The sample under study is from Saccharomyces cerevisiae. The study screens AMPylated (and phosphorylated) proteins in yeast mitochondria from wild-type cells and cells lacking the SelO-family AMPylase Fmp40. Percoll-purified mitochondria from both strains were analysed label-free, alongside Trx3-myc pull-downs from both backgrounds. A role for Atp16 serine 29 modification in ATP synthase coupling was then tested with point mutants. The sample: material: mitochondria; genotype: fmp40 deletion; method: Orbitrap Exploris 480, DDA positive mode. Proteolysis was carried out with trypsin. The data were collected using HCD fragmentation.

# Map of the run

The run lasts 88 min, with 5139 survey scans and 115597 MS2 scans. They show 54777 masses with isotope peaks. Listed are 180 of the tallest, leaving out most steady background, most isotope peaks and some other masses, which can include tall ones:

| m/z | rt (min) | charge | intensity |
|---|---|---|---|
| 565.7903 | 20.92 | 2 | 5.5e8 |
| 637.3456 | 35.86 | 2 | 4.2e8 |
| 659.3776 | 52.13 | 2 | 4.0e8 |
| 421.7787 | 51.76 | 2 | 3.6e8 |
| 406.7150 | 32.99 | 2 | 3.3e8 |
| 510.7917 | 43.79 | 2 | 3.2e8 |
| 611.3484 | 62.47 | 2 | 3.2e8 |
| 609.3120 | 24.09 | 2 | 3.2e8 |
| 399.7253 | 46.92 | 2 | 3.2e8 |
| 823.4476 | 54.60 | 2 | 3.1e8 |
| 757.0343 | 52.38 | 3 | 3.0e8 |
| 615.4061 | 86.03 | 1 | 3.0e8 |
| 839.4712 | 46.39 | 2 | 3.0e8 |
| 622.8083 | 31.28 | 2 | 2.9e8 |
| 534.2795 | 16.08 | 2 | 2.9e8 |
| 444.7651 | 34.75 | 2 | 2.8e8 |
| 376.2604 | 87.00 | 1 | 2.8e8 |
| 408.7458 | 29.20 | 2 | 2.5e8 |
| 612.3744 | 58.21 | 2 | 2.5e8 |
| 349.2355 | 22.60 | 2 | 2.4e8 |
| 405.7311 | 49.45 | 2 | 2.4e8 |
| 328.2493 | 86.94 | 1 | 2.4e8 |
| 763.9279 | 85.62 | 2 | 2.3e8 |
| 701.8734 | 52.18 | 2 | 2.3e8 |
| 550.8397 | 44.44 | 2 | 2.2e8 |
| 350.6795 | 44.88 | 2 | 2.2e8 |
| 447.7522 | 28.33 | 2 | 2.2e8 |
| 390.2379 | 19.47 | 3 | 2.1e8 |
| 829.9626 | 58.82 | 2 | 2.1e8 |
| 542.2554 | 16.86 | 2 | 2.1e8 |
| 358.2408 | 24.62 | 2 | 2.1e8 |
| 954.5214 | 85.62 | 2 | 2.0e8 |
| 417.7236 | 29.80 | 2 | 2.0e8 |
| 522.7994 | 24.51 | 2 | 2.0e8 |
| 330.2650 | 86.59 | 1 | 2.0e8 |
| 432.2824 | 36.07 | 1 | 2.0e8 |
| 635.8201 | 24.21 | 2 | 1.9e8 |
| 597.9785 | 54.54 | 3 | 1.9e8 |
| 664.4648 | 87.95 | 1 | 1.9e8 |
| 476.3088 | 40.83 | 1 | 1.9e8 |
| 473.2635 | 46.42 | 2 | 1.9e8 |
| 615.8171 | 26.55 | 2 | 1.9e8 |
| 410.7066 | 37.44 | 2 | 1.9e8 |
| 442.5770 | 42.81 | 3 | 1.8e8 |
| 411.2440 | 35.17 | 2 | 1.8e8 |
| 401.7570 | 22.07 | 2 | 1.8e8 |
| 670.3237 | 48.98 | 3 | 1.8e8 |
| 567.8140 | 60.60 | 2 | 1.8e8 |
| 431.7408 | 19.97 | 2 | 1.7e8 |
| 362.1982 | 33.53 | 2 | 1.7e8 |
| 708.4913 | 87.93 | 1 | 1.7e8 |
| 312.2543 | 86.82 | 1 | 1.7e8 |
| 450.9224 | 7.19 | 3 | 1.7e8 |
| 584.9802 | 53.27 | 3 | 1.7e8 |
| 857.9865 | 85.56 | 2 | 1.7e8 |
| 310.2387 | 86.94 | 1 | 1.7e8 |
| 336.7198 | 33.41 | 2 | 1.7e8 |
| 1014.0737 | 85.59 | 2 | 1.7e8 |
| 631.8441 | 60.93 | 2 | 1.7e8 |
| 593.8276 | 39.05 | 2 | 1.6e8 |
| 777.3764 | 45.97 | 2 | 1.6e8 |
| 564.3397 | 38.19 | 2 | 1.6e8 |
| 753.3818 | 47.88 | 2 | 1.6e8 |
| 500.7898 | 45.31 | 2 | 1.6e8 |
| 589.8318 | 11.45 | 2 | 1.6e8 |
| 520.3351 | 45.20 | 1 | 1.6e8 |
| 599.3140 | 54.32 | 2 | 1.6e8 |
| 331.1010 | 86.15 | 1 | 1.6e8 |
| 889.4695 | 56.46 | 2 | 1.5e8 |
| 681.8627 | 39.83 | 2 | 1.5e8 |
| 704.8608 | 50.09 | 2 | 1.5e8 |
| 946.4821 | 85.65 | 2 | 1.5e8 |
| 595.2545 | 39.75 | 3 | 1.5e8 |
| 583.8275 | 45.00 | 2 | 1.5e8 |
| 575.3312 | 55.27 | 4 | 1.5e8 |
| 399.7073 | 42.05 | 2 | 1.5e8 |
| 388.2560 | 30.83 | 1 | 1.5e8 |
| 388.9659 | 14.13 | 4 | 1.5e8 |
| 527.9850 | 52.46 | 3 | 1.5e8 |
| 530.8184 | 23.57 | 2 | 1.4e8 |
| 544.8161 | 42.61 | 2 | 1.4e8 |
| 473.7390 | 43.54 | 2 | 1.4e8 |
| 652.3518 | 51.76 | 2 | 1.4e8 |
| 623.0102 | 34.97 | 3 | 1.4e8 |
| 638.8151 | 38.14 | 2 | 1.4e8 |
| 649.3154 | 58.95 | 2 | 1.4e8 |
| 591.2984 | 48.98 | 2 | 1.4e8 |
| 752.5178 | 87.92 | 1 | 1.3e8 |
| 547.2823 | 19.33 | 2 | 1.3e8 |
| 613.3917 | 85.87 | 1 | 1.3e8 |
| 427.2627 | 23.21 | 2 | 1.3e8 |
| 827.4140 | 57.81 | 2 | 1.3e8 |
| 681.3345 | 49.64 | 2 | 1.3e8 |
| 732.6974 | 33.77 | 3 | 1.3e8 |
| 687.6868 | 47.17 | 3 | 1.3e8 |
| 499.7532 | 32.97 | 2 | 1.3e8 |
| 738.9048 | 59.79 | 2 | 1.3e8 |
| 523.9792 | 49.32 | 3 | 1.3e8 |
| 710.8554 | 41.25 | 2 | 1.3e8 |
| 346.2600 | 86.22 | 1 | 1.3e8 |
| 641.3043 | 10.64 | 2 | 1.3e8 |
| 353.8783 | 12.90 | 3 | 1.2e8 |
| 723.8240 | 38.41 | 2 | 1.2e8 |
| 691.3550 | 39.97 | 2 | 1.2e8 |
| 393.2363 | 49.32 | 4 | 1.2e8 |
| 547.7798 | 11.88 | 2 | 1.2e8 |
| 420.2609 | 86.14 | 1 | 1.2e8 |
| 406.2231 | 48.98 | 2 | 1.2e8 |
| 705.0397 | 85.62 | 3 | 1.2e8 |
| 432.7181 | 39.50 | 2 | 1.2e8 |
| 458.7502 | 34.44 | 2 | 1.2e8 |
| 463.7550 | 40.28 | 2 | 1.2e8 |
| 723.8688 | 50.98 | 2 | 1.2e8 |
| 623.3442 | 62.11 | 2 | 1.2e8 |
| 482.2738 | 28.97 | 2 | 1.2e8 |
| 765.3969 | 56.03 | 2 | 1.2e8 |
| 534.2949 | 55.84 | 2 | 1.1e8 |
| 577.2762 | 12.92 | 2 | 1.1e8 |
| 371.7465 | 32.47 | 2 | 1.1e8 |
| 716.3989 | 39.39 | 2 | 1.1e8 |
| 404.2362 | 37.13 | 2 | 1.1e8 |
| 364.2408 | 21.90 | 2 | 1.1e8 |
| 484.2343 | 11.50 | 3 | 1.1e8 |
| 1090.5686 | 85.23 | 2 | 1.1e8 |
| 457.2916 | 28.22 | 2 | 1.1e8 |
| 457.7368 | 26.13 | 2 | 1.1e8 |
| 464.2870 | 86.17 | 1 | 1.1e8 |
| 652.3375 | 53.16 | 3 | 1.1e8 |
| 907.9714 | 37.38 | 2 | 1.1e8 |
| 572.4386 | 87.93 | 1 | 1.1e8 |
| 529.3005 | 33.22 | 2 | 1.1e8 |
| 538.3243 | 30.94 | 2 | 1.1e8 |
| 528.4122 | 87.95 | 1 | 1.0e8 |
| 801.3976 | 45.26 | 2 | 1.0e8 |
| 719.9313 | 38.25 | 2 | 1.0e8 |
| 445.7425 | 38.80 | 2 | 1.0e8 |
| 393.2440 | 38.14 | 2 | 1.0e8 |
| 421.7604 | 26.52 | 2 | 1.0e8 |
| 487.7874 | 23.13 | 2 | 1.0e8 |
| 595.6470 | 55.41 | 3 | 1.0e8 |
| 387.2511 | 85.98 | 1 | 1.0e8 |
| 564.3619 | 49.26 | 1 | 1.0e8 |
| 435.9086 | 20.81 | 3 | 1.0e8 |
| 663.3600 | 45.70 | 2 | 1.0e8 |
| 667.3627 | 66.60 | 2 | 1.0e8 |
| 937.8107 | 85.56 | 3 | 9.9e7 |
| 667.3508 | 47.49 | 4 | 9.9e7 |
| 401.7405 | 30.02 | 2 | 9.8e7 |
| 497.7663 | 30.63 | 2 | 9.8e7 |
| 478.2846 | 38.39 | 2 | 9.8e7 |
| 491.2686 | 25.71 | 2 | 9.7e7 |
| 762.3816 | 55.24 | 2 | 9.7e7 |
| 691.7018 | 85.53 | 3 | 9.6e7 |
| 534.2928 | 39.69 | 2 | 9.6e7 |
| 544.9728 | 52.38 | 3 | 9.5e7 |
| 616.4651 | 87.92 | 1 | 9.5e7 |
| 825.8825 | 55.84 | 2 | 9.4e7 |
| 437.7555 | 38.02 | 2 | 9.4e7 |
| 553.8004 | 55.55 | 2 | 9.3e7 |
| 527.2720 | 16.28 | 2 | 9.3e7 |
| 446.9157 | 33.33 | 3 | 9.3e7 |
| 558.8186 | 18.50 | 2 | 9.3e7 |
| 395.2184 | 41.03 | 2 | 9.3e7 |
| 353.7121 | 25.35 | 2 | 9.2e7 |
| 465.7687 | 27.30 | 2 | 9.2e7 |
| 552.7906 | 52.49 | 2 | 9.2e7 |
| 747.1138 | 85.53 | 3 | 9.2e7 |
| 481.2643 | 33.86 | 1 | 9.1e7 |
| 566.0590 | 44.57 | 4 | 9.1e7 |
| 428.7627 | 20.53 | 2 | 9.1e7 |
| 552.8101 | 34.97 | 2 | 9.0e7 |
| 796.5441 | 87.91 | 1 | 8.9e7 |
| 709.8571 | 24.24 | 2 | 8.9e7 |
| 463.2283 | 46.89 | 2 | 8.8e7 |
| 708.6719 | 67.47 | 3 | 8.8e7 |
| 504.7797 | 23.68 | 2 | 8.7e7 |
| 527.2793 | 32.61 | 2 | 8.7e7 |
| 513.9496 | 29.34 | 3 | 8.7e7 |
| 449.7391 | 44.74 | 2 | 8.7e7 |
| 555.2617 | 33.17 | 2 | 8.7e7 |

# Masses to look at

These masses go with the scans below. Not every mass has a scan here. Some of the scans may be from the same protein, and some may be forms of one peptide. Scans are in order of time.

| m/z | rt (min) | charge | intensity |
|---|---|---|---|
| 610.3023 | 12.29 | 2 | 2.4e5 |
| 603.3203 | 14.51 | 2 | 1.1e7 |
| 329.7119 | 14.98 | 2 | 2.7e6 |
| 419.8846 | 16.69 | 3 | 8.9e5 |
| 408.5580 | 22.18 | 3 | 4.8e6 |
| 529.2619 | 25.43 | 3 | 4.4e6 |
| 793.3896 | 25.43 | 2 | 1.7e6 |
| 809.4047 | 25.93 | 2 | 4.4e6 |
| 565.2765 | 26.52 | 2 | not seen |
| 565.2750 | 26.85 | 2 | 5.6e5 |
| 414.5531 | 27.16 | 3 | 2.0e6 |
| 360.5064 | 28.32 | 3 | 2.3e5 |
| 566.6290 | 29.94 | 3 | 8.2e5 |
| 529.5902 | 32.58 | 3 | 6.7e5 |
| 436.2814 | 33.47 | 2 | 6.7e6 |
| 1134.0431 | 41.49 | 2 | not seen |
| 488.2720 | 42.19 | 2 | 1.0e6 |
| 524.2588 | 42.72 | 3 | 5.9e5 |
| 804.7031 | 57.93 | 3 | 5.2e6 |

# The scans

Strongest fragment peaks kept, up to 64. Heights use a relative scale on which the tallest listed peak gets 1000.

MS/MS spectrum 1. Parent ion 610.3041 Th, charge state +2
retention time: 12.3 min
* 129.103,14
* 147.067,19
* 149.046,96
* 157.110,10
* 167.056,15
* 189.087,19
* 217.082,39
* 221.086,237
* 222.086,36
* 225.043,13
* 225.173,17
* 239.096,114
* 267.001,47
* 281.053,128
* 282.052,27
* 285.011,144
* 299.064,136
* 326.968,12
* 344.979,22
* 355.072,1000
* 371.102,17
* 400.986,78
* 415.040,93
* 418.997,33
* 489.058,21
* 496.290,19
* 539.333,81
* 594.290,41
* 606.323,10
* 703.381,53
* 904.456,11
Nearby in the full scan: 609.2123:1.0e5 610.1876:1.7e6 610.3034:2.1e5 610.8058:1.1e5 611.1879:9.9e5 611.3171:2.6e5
Sequence: SEVSNPPAYGAK (90%)
Source protein: Aspartate aminotransferase, cytoplasmic (AAT2, P23542)
Annotated peaks:
ion	m/z
y7	703.381
b2	217.082
a2	189.087
y1-H2O	129.103
y9	904.456
y6	606.323

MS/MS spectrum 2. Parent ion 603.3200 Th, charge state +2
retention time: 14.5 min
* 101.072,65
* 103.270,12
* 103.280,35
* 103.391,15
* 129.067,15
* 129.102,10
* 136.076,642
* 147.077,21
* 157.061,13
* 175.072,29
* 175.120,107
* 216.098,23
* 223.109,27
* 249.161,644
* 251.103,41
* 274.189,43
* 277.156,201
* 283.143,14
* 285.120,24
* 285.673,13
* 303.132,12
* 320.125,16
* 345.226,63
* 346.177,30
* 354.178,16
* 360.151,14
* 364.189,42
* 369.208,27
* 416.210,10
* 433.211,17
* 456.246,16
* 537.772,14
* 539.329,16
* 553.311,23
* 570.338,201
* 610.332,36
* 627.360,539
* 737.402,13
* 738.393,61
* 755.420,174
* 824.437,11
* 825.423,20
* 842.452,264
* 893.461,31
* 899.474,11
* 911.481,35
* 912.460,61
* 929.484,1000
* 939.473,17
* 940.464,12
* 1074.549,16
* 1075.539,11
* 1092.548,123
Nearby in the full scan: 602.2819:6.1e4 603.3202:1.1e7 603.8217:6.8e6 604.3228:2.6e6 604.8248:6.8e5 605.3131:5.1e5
Sequence: LYSSQGPQAVR (99%)
Source protein: Glycine cleavage system H protein, mitochondrial (GCV3, P39726)
Annotated peaks:
ion	m/z
y9	929.484
a2	249.161
immonium Y	136.076
y6	627.360
y8	842.452
b2	277.156
y5	570.338
y7	755.420
y10	1092.548
y1	175.120
immonium Q	101.072
y3	345.226
y9-NH3	912.460
y7-NH3	738.393
y2	274.189
b3	364.189
int YS	251.103
y6-NH3	610.332
y9-H2O	911.481
b3-H2O	346.177
int SS	175.072
int YS-CO	223.109
int SSQ-H2O	285.120
int SQ	216.098
y5-NH3	553.311
int SS-CO	147.077
y8-NH3	825.423
b4-H2O	433.211
int GPQA	354.178
int QGP	283.143
y10-H2O^2	537.772
int SSQG	360.151
int SS-H2O	157.061
y5^2	285.673
int SSQ	303.132
y8-H2O	824.437

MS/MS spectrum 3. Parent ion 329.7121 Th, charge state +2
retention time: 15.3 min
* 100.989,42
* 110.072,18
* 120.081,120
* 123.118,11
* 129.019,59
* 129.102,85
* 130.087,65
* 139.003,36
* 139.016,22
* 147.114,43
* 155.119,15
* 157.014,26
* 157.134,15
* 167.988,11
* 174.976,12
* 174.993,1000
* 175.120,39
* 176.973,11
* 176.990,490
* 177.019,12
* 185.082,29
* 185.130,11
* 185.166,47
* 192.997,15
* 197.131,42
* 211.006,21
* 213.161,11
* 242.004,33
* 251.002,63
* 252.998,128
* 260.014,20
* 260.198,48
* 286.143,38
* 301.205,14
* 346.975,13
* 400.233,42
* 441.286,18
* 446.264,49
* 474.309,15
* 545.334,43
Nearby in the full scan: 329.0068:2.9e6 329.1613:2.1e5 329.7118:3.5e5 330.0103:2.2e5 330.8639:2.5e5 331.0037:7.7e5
Sequence: unidentified

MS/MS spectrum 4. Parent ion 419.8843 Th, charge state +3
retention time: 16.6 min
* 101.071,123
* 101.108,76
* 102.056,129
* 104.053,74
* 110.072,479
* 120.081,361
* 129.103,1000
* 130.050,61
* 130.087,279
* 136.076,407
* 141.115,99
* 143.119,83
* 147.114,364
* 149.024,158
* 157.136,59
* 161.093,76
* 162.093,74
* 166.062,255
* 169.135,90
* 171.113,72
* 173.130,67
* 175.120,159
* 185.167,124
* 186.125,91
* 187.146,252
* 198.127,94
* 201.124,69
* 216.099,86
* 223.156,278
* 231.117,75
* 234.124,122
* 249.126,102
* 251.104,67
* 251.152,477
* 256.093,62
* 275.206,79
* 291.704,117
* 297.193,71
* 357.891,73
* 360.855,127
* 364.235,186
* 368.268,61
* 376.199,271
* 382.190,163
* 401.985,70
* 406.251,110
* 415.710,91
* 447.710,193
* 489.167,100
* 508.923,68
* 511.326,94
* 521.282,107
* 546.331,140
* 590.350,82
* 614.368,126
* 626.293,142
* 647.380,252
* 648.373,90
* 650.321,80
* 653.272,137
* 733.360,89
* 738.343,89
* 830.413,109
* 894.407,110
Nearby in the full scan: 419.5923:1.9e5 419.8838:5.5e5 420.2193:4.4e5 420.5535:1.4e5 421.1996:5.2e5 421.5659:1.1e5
Sequence: IHLPM[+15.9949]EDMKK (99%)
Source protein: Small ribosomal subunit protein uS8m (MRPS8, Q03799)
Annotated peaks:
ion	m/z
y1-H2O	129.103
immonium H	110.072
b2	251.152
y1	147.114
y1-NH3	130.087
a2	223.156
y7^2	447.710
b3	364.235
y9^3	382.190
immonium E	102.056
y3	406.251
y7	894.407
y7-CH4SO	830.413
y4	521.282
int PM[+15.9949]ED	489.167
y7-CH4SO^2	415.710
y6-CH4SO	733.360
y5	650.321
y2	275.206
immonium K	101.108
immonium M	104.053

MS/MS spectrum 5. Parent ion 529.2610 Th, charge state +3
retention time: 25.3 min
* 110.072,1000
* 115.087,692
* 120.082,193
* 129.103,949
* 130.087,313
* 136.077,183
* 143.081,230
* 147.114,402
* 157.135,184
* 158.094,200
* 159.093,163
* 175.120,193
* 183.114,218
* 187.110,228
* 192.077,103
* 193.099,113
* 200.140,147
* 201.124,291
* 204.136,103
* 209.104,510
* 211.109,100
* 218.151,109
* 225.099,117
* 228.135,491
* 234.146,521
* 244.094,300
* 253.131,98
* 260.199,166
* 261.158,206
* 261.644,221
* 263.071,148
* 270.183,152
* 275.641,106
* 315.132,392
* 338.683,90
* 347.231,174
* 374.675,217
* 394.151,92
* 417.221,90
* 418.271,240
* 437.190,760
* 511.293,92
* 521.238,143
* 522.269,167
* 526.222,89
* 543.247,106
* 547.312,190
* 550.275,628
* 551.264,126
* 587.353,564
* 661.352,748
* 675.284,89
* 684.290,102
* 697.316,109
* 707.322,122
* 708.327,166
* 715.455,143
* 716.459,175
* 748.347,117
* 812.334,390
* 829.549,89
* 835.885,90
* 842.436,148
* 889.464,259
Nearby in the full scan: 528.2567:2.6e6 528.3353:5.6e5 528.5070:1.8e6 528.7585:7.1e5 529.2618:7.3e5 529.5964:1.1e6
Sequence: AHNNIM[+15.9949]DINEAISK (99%)
Source protein: Small ribosomal subunit protein uS8m (MRPS8, Q03799)
Annotated peaks:
ion	m/z
immonium H	110.072
y1-H2O	129.103
b4	437.190
y6	661.352
b5	550.275
y2	234.146
b2	209.104
int NI	228.135
y1	147.114
int NEA	315.132
b7	812.334
y1-NH3	130.087
int NE	244.094
y4-NH3^2	201.124
y8	889.464
y4	418.271
y5	547.312
y3	347.231
int M[+15.9949]D	263.071
int NI-CO	200.140
b6	697.316
b5^2	275.641

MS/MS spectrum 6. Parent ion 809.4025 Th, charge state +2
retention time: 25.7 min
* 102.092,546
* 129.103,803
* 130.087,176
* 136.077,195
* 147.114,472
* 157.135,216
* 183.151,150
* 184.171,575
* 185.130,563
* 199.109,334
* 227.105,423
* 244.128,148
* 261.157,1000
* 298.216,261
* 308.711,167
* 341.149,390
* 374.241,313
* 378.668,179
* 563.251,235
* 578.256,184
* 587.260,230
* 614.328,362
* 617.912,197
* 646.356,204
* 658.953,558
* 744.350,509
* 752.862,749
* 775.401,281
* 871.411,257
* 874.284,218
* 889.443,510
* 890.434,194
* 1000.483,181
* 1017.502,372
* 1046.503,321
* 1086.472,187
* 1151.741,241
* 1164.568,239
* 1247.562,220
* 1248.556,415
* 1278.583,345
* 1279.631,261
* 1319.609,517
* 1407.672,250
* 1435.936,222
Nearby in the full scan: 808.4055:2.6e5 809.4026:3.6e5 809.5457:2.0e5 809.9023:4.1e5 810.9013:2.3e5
Sequence: IPENFQNENSAINK (99%)
Source protein: 3-oxoacyl-[acyl-carrier-protein] synthase homolog (CEM1, P39525)
Annotated peaks:
ion	m/z
y2	261.157
y1-H2O	129.103
y13^2	752.862
int AI	185.130
y8	889.443
y13-NH3^2	744.350
y1	147.114
int PE	227.105
int PEN	341.149
y9	1017.502
int PE-CO	199.109
y3	374.241
y7	775.401
y12	1407.672
y10	1164.568
int AI-CO	157.135
y6	646.356
y9-NH3	1000.483
y1-NH3	130.087
a2	183.151
y2-NH3	244.128

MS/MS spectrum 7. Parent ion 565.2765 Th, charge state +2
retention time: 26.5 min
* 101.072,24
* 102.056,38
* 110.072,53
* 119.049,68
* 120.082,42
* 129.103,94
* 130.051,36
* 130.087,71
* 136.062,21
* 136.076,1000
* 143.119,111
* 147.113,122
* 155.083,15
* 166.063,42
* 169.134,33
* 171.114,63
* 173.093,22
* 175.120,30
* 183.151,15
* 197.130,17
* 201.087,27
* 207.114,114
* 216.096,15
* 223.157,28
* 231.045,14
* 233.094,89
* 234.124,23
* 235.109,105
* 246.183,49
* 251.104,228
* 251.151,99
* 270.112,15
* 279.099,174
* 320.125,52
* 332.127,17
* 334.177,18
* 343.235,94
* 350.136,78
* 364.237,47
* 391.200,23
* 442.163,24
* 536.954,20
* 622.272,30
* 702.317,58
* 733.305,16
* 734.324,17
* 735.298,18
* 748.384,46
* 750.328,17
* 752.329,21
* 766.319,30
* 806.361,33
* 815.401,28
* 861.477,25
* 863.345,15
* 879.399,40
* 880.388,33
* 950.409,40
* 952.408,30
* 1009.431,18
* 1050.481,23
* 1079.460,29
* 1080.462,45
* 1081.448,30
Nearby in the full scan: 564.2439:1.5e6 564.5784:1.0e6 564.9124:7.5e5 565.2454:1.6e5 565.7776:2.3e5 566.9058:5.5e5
Relative to scan 4, this peptide measures about 128.09 Da lighter. The peaks in common include that scan's b2, b3 and y1. Moved by the same mass: scan 4's y7 to 766.319 (y6 here).
Sequence: IHLPM[+15.9949]EDMK (60%); alternatively IHLPMEDM[+15.9949]K (30%)
Same sequence; the site is what is uncertain.
Source protein: Small ribosomal subunit protein uS8m (MRPS8, Q03799)
Annotated peaks under the best match:
ion	m/z
y1	147.113
b2	251.151
y1-H2O	129.103
y1-NH3	130.087
y6-CH4SO	702.317
immonium H	110.072
b3	364.237
y7	879.399
immonium E	102.056
y6	766.319
a2	223.157
y7-CH4SO	815.401

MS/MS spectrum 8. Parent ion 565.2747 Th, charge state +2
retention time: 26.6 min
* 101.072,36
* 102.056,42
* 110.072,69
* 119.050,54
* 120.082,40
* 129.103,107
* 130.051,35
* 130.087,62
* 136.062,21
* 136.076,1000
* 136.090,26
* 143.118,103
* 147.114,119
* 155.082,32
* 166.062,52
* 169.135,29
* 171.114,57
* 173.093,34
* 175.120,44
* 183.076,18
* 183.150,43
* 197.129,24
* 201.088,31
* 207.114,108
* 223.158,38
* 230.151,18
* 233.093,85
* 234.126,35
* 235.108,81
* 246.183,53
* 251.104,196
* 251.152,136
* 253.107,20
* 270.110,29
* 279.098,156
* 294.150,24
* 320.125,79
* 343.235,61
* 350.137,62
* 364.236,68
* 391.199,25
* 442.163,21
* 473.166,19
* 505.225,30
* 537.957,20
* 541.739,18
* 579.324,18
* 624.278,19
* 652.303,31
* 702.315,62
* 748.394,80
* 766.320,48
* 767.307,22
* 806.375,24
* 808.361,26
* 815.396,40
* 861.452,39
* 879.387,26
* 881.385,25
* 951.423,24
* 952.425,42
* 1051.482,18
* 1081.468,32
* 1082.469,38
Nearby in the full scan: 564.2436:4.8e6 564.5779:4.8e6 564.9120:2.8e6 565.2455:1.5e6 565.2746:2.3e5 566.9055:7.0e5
Against scan 4, the neutral mass is about 128.10 Da lighter. Recurring here: scan 4's b2, b3 and y1. Moved by the same mass: that scan's y7 to 766.320 (y6 here).
Sequence: IHLPMEDM[+15.9949]K (85%)
Source protein: Small ribosomal subunit protein uS8m (MRPS8, Q03799)
Annotated peaks:
ion	m/z
b2	251.152
y1	147.114
y1-H2O	129.103
immonium H	110.072
b3	364.236
y6-CH4SO	702.315
y1-NH3	130.087
y6	766.320
immonium E	102.056
y7-CH4SO	815.396
a2	223.158
y2	294.150
y2-CH4SO	230.151

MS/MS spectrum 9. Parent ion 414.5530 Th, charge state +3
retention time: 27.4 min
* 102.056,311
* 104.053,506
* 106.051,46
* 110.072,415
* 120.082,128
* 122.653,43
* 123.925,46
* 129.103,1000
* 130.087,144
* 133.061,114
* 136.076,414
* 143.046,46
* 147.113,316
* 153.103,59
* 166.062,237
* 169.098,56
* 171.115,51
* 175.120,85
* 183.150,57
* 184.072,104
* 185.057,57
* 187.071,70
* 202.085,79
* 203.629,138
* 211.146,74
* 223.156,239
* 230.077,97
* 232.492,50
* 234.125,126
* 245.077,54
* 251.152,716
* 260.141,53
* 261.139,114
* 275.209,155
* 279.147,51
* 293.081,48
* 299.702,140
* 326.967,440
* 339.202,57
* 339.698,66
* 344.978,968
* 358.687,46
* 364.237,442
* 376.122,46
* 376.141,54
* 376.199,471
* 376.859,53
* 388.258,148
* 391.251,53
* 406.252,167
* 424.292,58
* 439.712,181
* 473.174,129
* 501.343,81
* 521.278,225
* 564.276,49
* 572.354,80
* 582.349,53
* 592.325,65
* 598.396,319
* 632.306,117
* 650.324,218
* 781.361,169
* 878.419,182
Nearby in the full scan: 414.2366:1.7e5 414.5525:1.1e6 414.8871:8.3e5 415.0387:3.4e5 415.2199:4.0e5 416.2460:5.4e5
Against scan 4, this peptide measures about 15.99 Da lighter. The peaks in common include that scan's b2, b3, y1, y2, y3, y4 and y5. Shifted by that mass, divided by the ion's charge: scan 4's y7 to 878.419, y7^2 to 439.712, y9^3 to 376.859.
Sequence: IHLPMEDMKK (99%)
Source protein: Small ribosomal subunit protein uS8m (MRPS8, Q03799)
Annotated peaks:
ion	m/z
y1-H2O	129.103
b2	251.152
immonium M	104.053
b3	364.237
immonium H	110.072
y1	147.113
immonium E	102.056
a2	223.156
y4	521.278
y5	650.324
y7	878.419
y7^2	439.712
y6	781.361
y3	406.252
y2	275.209
y1-NH3	130.087
y3^2	203.629
int PMED	473.174
y5-H2O	632.306
b5	592.325
y9^3	376.859
int MED	376.122

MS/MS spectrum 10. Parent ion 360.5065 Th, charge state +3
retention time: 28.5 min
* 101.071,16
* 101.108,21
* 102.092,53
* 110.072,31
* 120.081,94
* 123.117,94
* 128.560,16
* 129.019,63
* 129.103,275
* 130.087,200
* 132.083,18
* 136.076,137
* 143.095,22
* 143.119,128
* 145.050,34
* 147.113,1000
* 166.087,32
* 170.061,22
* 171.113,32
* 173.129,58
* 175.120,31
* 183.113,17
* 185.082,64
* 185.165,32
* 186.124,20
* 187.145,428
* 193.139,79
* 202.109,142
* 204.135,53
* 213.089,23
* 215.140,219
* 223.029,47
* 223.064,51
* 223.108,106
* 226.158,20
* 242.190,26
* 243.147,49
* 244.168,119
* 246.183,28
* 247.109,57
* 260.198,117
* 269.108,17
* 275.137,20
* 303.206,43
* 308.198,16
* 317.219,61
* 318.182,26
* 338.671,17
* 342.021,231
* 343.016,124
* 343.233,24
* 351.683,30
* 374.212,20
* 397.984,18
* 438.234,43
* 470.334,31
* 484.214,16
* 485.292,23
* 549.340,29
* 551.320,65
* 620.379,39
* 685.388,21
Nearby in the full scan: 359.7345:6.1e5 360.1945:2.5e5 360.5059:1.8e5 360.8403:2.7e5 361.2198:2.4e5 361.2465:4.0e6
Sequence: no peptide assigned

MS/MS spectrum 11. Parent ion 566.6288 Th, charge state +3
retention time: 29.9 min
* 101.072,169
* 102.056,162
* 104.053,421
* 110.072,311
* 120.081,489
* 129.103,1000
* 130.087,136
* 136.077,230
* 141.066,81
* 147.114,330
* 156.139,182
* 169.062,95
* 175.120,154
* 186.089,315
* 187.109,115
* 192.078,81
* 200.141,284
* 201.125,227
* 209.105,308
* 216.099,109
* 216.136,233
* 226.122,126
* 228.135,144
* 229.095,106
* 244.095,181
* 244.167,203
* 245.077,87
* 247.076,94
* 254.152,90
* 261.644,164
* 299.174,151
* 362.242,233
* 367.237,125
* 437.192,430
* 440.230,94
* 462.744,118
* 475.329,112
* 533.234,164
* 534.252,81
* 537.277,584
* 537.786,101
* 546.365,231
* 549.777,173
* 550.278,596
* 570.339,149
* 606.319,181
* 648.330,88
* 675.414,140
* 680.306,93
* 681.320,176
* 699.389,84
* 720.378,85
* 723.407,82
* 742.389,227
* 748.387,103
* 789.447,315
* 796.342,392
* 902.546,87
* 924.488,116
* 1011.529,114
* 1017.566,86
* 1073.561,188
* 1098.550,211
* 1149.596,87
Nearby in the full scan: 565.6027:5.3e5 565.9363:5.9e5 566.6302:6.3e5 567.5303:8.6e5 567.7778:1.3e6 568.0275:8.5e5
Relative to scan 5, this peptide measures about 112.10 Da heavier. Recurring here: that scan's b2, b4, b5 and y1.
Sequence: AHNNIMDINEAISKK (99%)
Source protein: Small ribosomal subunit protein uS8m (MRPS8, Q03799)
Annotated peaks:
ion	m/z
y1-H2O	129.103
b5	550.278
b4	437.192
immonium M	104.053
b7	796.342
y1	147.114
y7	789.447
immonium H	110.072
b2	209.105
y3	362.242
y5	546.365
b6	681.320
immonium E	102.056
y6	675.414
y1-NH3	130.087
y4	475.329
y8	902.546
y9	1017.566

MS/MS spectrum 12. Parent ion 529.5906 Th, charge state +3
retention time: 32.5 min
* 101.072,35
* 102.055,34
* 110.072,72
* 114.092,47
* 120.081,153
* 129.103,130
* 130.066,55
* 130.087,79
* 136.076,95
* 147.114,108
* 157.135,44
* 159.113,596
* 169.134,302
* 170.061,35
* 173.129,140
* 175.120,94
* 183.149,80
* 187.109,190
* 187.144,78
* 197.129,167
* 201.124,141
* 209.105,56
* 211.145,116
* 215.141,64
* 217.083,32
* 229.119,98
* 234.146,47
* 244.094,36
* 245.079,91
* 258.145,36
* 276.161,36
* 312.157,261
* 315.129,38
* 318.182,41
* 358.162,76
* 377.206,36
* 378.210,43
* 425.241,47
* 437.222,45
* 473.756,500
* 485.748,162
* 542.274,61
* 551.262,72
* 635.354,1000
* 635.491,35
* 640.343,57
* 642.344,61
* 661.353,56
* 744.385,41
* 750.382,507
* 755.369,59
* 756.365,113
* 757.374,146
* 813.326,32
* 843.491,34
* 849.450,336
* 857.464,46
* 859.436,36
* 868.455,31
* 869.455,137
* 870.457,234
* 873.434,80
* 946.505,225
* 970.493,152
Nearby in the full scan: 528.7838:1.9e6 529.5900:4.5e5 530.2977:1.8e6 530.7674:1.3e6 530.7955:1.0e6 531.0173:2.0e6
Sequence: AHN[+0.9840]NIM[+15.9949]DINEAISK (35%); alternatively AHNN[+0.9840]IM[+15.9949]DINEAISK (35%)
Same sequence; the site is what is uncertain.
Source protein: Small ribosomal subunit protein uS8m (MRPS8, Q03799), if the peptide is right
Annotated peaks under the best match:
ion	m/z
y4-NH3^2	201.124
y1-H2O	129.103
y1	147.114
y1-NH3	130.087
b5	551.262
immonium H	110.072
y6	661.353
b2	209.105
y2	234.146
immonium E	102.055
b7	813.326

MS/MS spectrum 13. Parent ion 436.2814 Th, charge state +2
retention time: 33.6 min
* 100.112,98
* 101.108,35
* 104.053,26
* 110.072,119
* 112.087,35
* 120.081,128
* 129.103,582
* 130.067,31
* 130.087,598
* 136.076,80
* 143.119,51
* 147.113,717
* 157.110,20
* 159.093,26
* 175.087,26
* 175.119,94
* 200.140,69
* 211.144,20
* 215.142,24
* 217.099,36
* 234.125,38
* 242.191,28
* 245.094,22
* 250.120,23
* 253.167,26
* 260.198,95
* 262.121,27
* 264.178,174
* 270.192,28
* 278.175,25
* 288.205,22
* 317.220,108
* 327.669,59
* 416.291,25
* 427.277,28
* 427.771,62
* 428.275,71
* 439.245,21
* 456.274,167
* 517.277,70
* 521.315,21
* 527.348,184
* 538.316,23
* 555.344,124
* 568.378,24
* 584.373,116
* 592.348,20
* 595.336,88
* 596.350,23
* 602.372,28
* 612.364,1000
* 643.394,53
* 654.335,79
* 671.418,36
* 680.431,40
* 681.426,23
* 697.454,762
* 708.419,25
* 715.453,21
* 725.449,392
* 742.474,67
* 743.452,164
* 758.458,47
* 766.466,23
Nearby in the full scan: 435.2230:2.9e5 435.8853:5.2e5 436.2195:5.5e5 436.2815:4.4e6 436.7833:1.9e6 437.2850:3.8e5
Sequence: RLWVGLK (99%)
Source protein: Small ribosomal subunit protein uS8m (MRPS8, Q03799)
Annotated peaks:
ion	m/z
b5	612.364
a6	697.454
y1	147.113
y1-NH3	130.087
y1-H2O	129.103
b6	725.449
a4	527.348
b3	456.274
b4	555.344
a5	584.373
y3	317.220
y2	260.198
b5-NH3	595.336
a3	428.275
prec-NH3^2	427.771
immonium R-NH3	112.087
immonium K	101.108
prec-H2O^2	427.277
y5	602.372
b2	270.192
b2-NH3	253.167
immonium W	159.093
y4	416.291
b6-NH3	708.419
b4^2	278.175
b4-NH3	538.316
y6	715.453
b3-NH3	439.245

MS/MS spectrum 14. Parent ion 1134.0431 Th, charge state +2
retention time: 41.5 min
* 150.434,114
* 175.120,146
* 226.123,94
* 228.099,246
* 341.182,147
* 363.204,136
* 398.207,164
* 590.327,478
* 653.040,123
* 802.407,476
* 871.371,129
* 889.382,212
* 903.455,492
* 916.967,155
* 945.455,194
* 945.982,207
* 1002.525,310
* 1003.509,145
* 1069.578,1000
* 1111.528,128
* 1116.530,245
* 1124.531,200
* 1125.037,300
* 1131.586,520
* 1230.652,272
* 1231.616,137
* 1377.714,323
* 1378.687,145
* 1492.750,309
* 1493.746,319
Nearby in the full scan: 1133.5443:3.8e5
Sequence: GSTMGPDKDFVEVTPDNISTR as its M+1 isotope (99%)
Source protein: Small ribosomal subunit protein uS8m (MRPS8, Q03799)
Annotated peaks:
ion	m/z
y10	1131.586
y8	903.455
y5	590.327
y7	802.407
y12	1377.714
y13 13C	1493.746
y9	1002.525
y13	1492.750
prec-NH3^2	1125.037
y11	1230.652
b3-H2O	228.099
b9	889.382
prec-H2O^2	1124.531
y17^2	945.455
int GPDK	398.207
y16^2	916.967
int PDK	341.182
y1	175.120
y3	363.204
b9-H2O	871.371

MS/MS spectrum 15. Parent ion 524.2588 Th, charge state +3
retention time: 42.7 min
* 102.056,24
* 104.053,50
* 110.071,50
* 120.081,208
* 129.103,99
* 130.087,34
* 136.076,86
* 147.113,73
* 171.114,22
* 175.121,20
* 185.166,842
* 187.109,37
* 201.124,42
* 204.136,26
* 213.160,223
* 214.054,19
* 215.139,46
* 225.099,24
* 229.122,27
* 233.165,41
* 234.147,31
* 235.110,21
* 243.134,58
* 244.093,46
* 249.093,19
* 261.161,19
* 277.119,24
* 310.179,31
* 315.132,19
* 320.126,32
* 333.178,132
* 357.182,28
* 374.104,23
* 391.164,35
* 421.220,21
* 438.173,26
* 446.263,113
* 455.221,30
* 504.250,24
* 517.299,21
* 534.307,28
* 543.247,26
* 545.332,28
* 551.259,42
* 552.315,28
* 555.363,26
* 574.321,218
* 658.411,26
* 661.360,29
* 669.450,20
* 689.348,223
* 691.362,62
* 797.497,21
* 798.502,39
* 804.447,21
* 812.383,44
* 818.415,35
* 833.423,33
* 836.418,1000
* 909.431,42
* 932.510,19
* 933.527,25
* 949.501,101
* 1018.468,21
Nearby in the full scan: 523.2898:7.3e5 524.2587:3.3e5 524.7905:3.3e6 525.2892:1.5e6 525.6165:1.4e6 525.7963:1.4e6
Sequence: AHNN[+0.9840]IMDINEAISK (35%); alternatively AHN[+0.9840]NIMDINEAISK (35%)
Same sequence; the site is what is uncertain.
Source protein: Small ribosomal subunit protein uS8m (MRPS8, Q03799), if the peptide is right
Annotated peaks under the best match:
ion	m/z
y1-H2O	129.103
y1	147.113
immonium H	110.071
immonium M	104.053
b5	551.259
y4-NH3^2	201.124
y1-NH3	130.087
y2	234.147
y6	661.360
b4	438.173
immonium E	102.056

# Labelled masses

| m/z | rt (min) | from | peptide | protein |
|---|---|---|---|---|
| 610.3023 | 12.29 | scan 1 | SEVSNPPAYGAK | AAT2 |
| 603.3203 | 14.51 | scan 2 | LYSSQGPQAVR | GCV3 |
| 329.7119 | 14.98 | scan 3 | unknown | - |
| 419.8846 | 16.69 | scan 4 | IHLPM[+15.9949]EDMKK | MRPS8 |
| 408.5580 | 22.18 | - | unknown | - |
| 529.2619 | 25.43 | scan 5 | AHNNIM[+15.9949]DINEAISK | MRPS8 |
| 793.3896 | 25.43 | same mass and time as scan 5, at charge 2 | AHNNIM[+15.9949]DINEAISK | MRPS8 |
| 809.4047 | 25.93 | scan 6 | IPENFQNENSAINK | CEM1 |
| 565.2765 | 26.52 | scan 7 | IHLPM[+15.9949]EDMK (site uncertain) | MRPS8 |
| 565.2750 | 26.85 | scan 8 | IHLPMEDM[+15.9949]K | MRPS8 |
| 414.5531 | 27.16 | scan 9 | IHLPMEDMKK | MRPS8 |
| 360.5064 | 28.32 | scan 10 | unknown | - |
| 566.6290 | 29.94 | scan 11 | AHNNIMDINEAISKK | MRPS8 |
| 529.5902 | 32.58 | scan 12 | AHN[+0.9840]NIM[+15.9949]DINEAISK (only a guess) | MRPS8, if the peptide is right |
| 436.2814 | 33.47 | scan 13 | RLWVGLK | MRPS8 |
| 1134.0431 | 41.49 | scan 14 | GSTMGPDKDFVEVTPDNISTR as its M+1 isotope | MRPS8 |
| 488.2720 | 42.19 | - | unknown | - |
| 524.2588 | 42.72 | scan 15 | AHNN[+0.9840]IMDINEAISK (only a guess) | MRPS8, if the peptide is right |
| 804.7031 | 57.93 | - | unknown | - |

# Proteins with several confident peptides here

- Scans 4, 5, 7, 8, 9, 11, 13 and 14: 6 peptides of Small ribosomal subunit protein uS8m (MRPS8, Q03799). These scans cover residues 51-78, 99-108 and 131-145 of its 155 residues. Scans 12 and 15 may belong here too.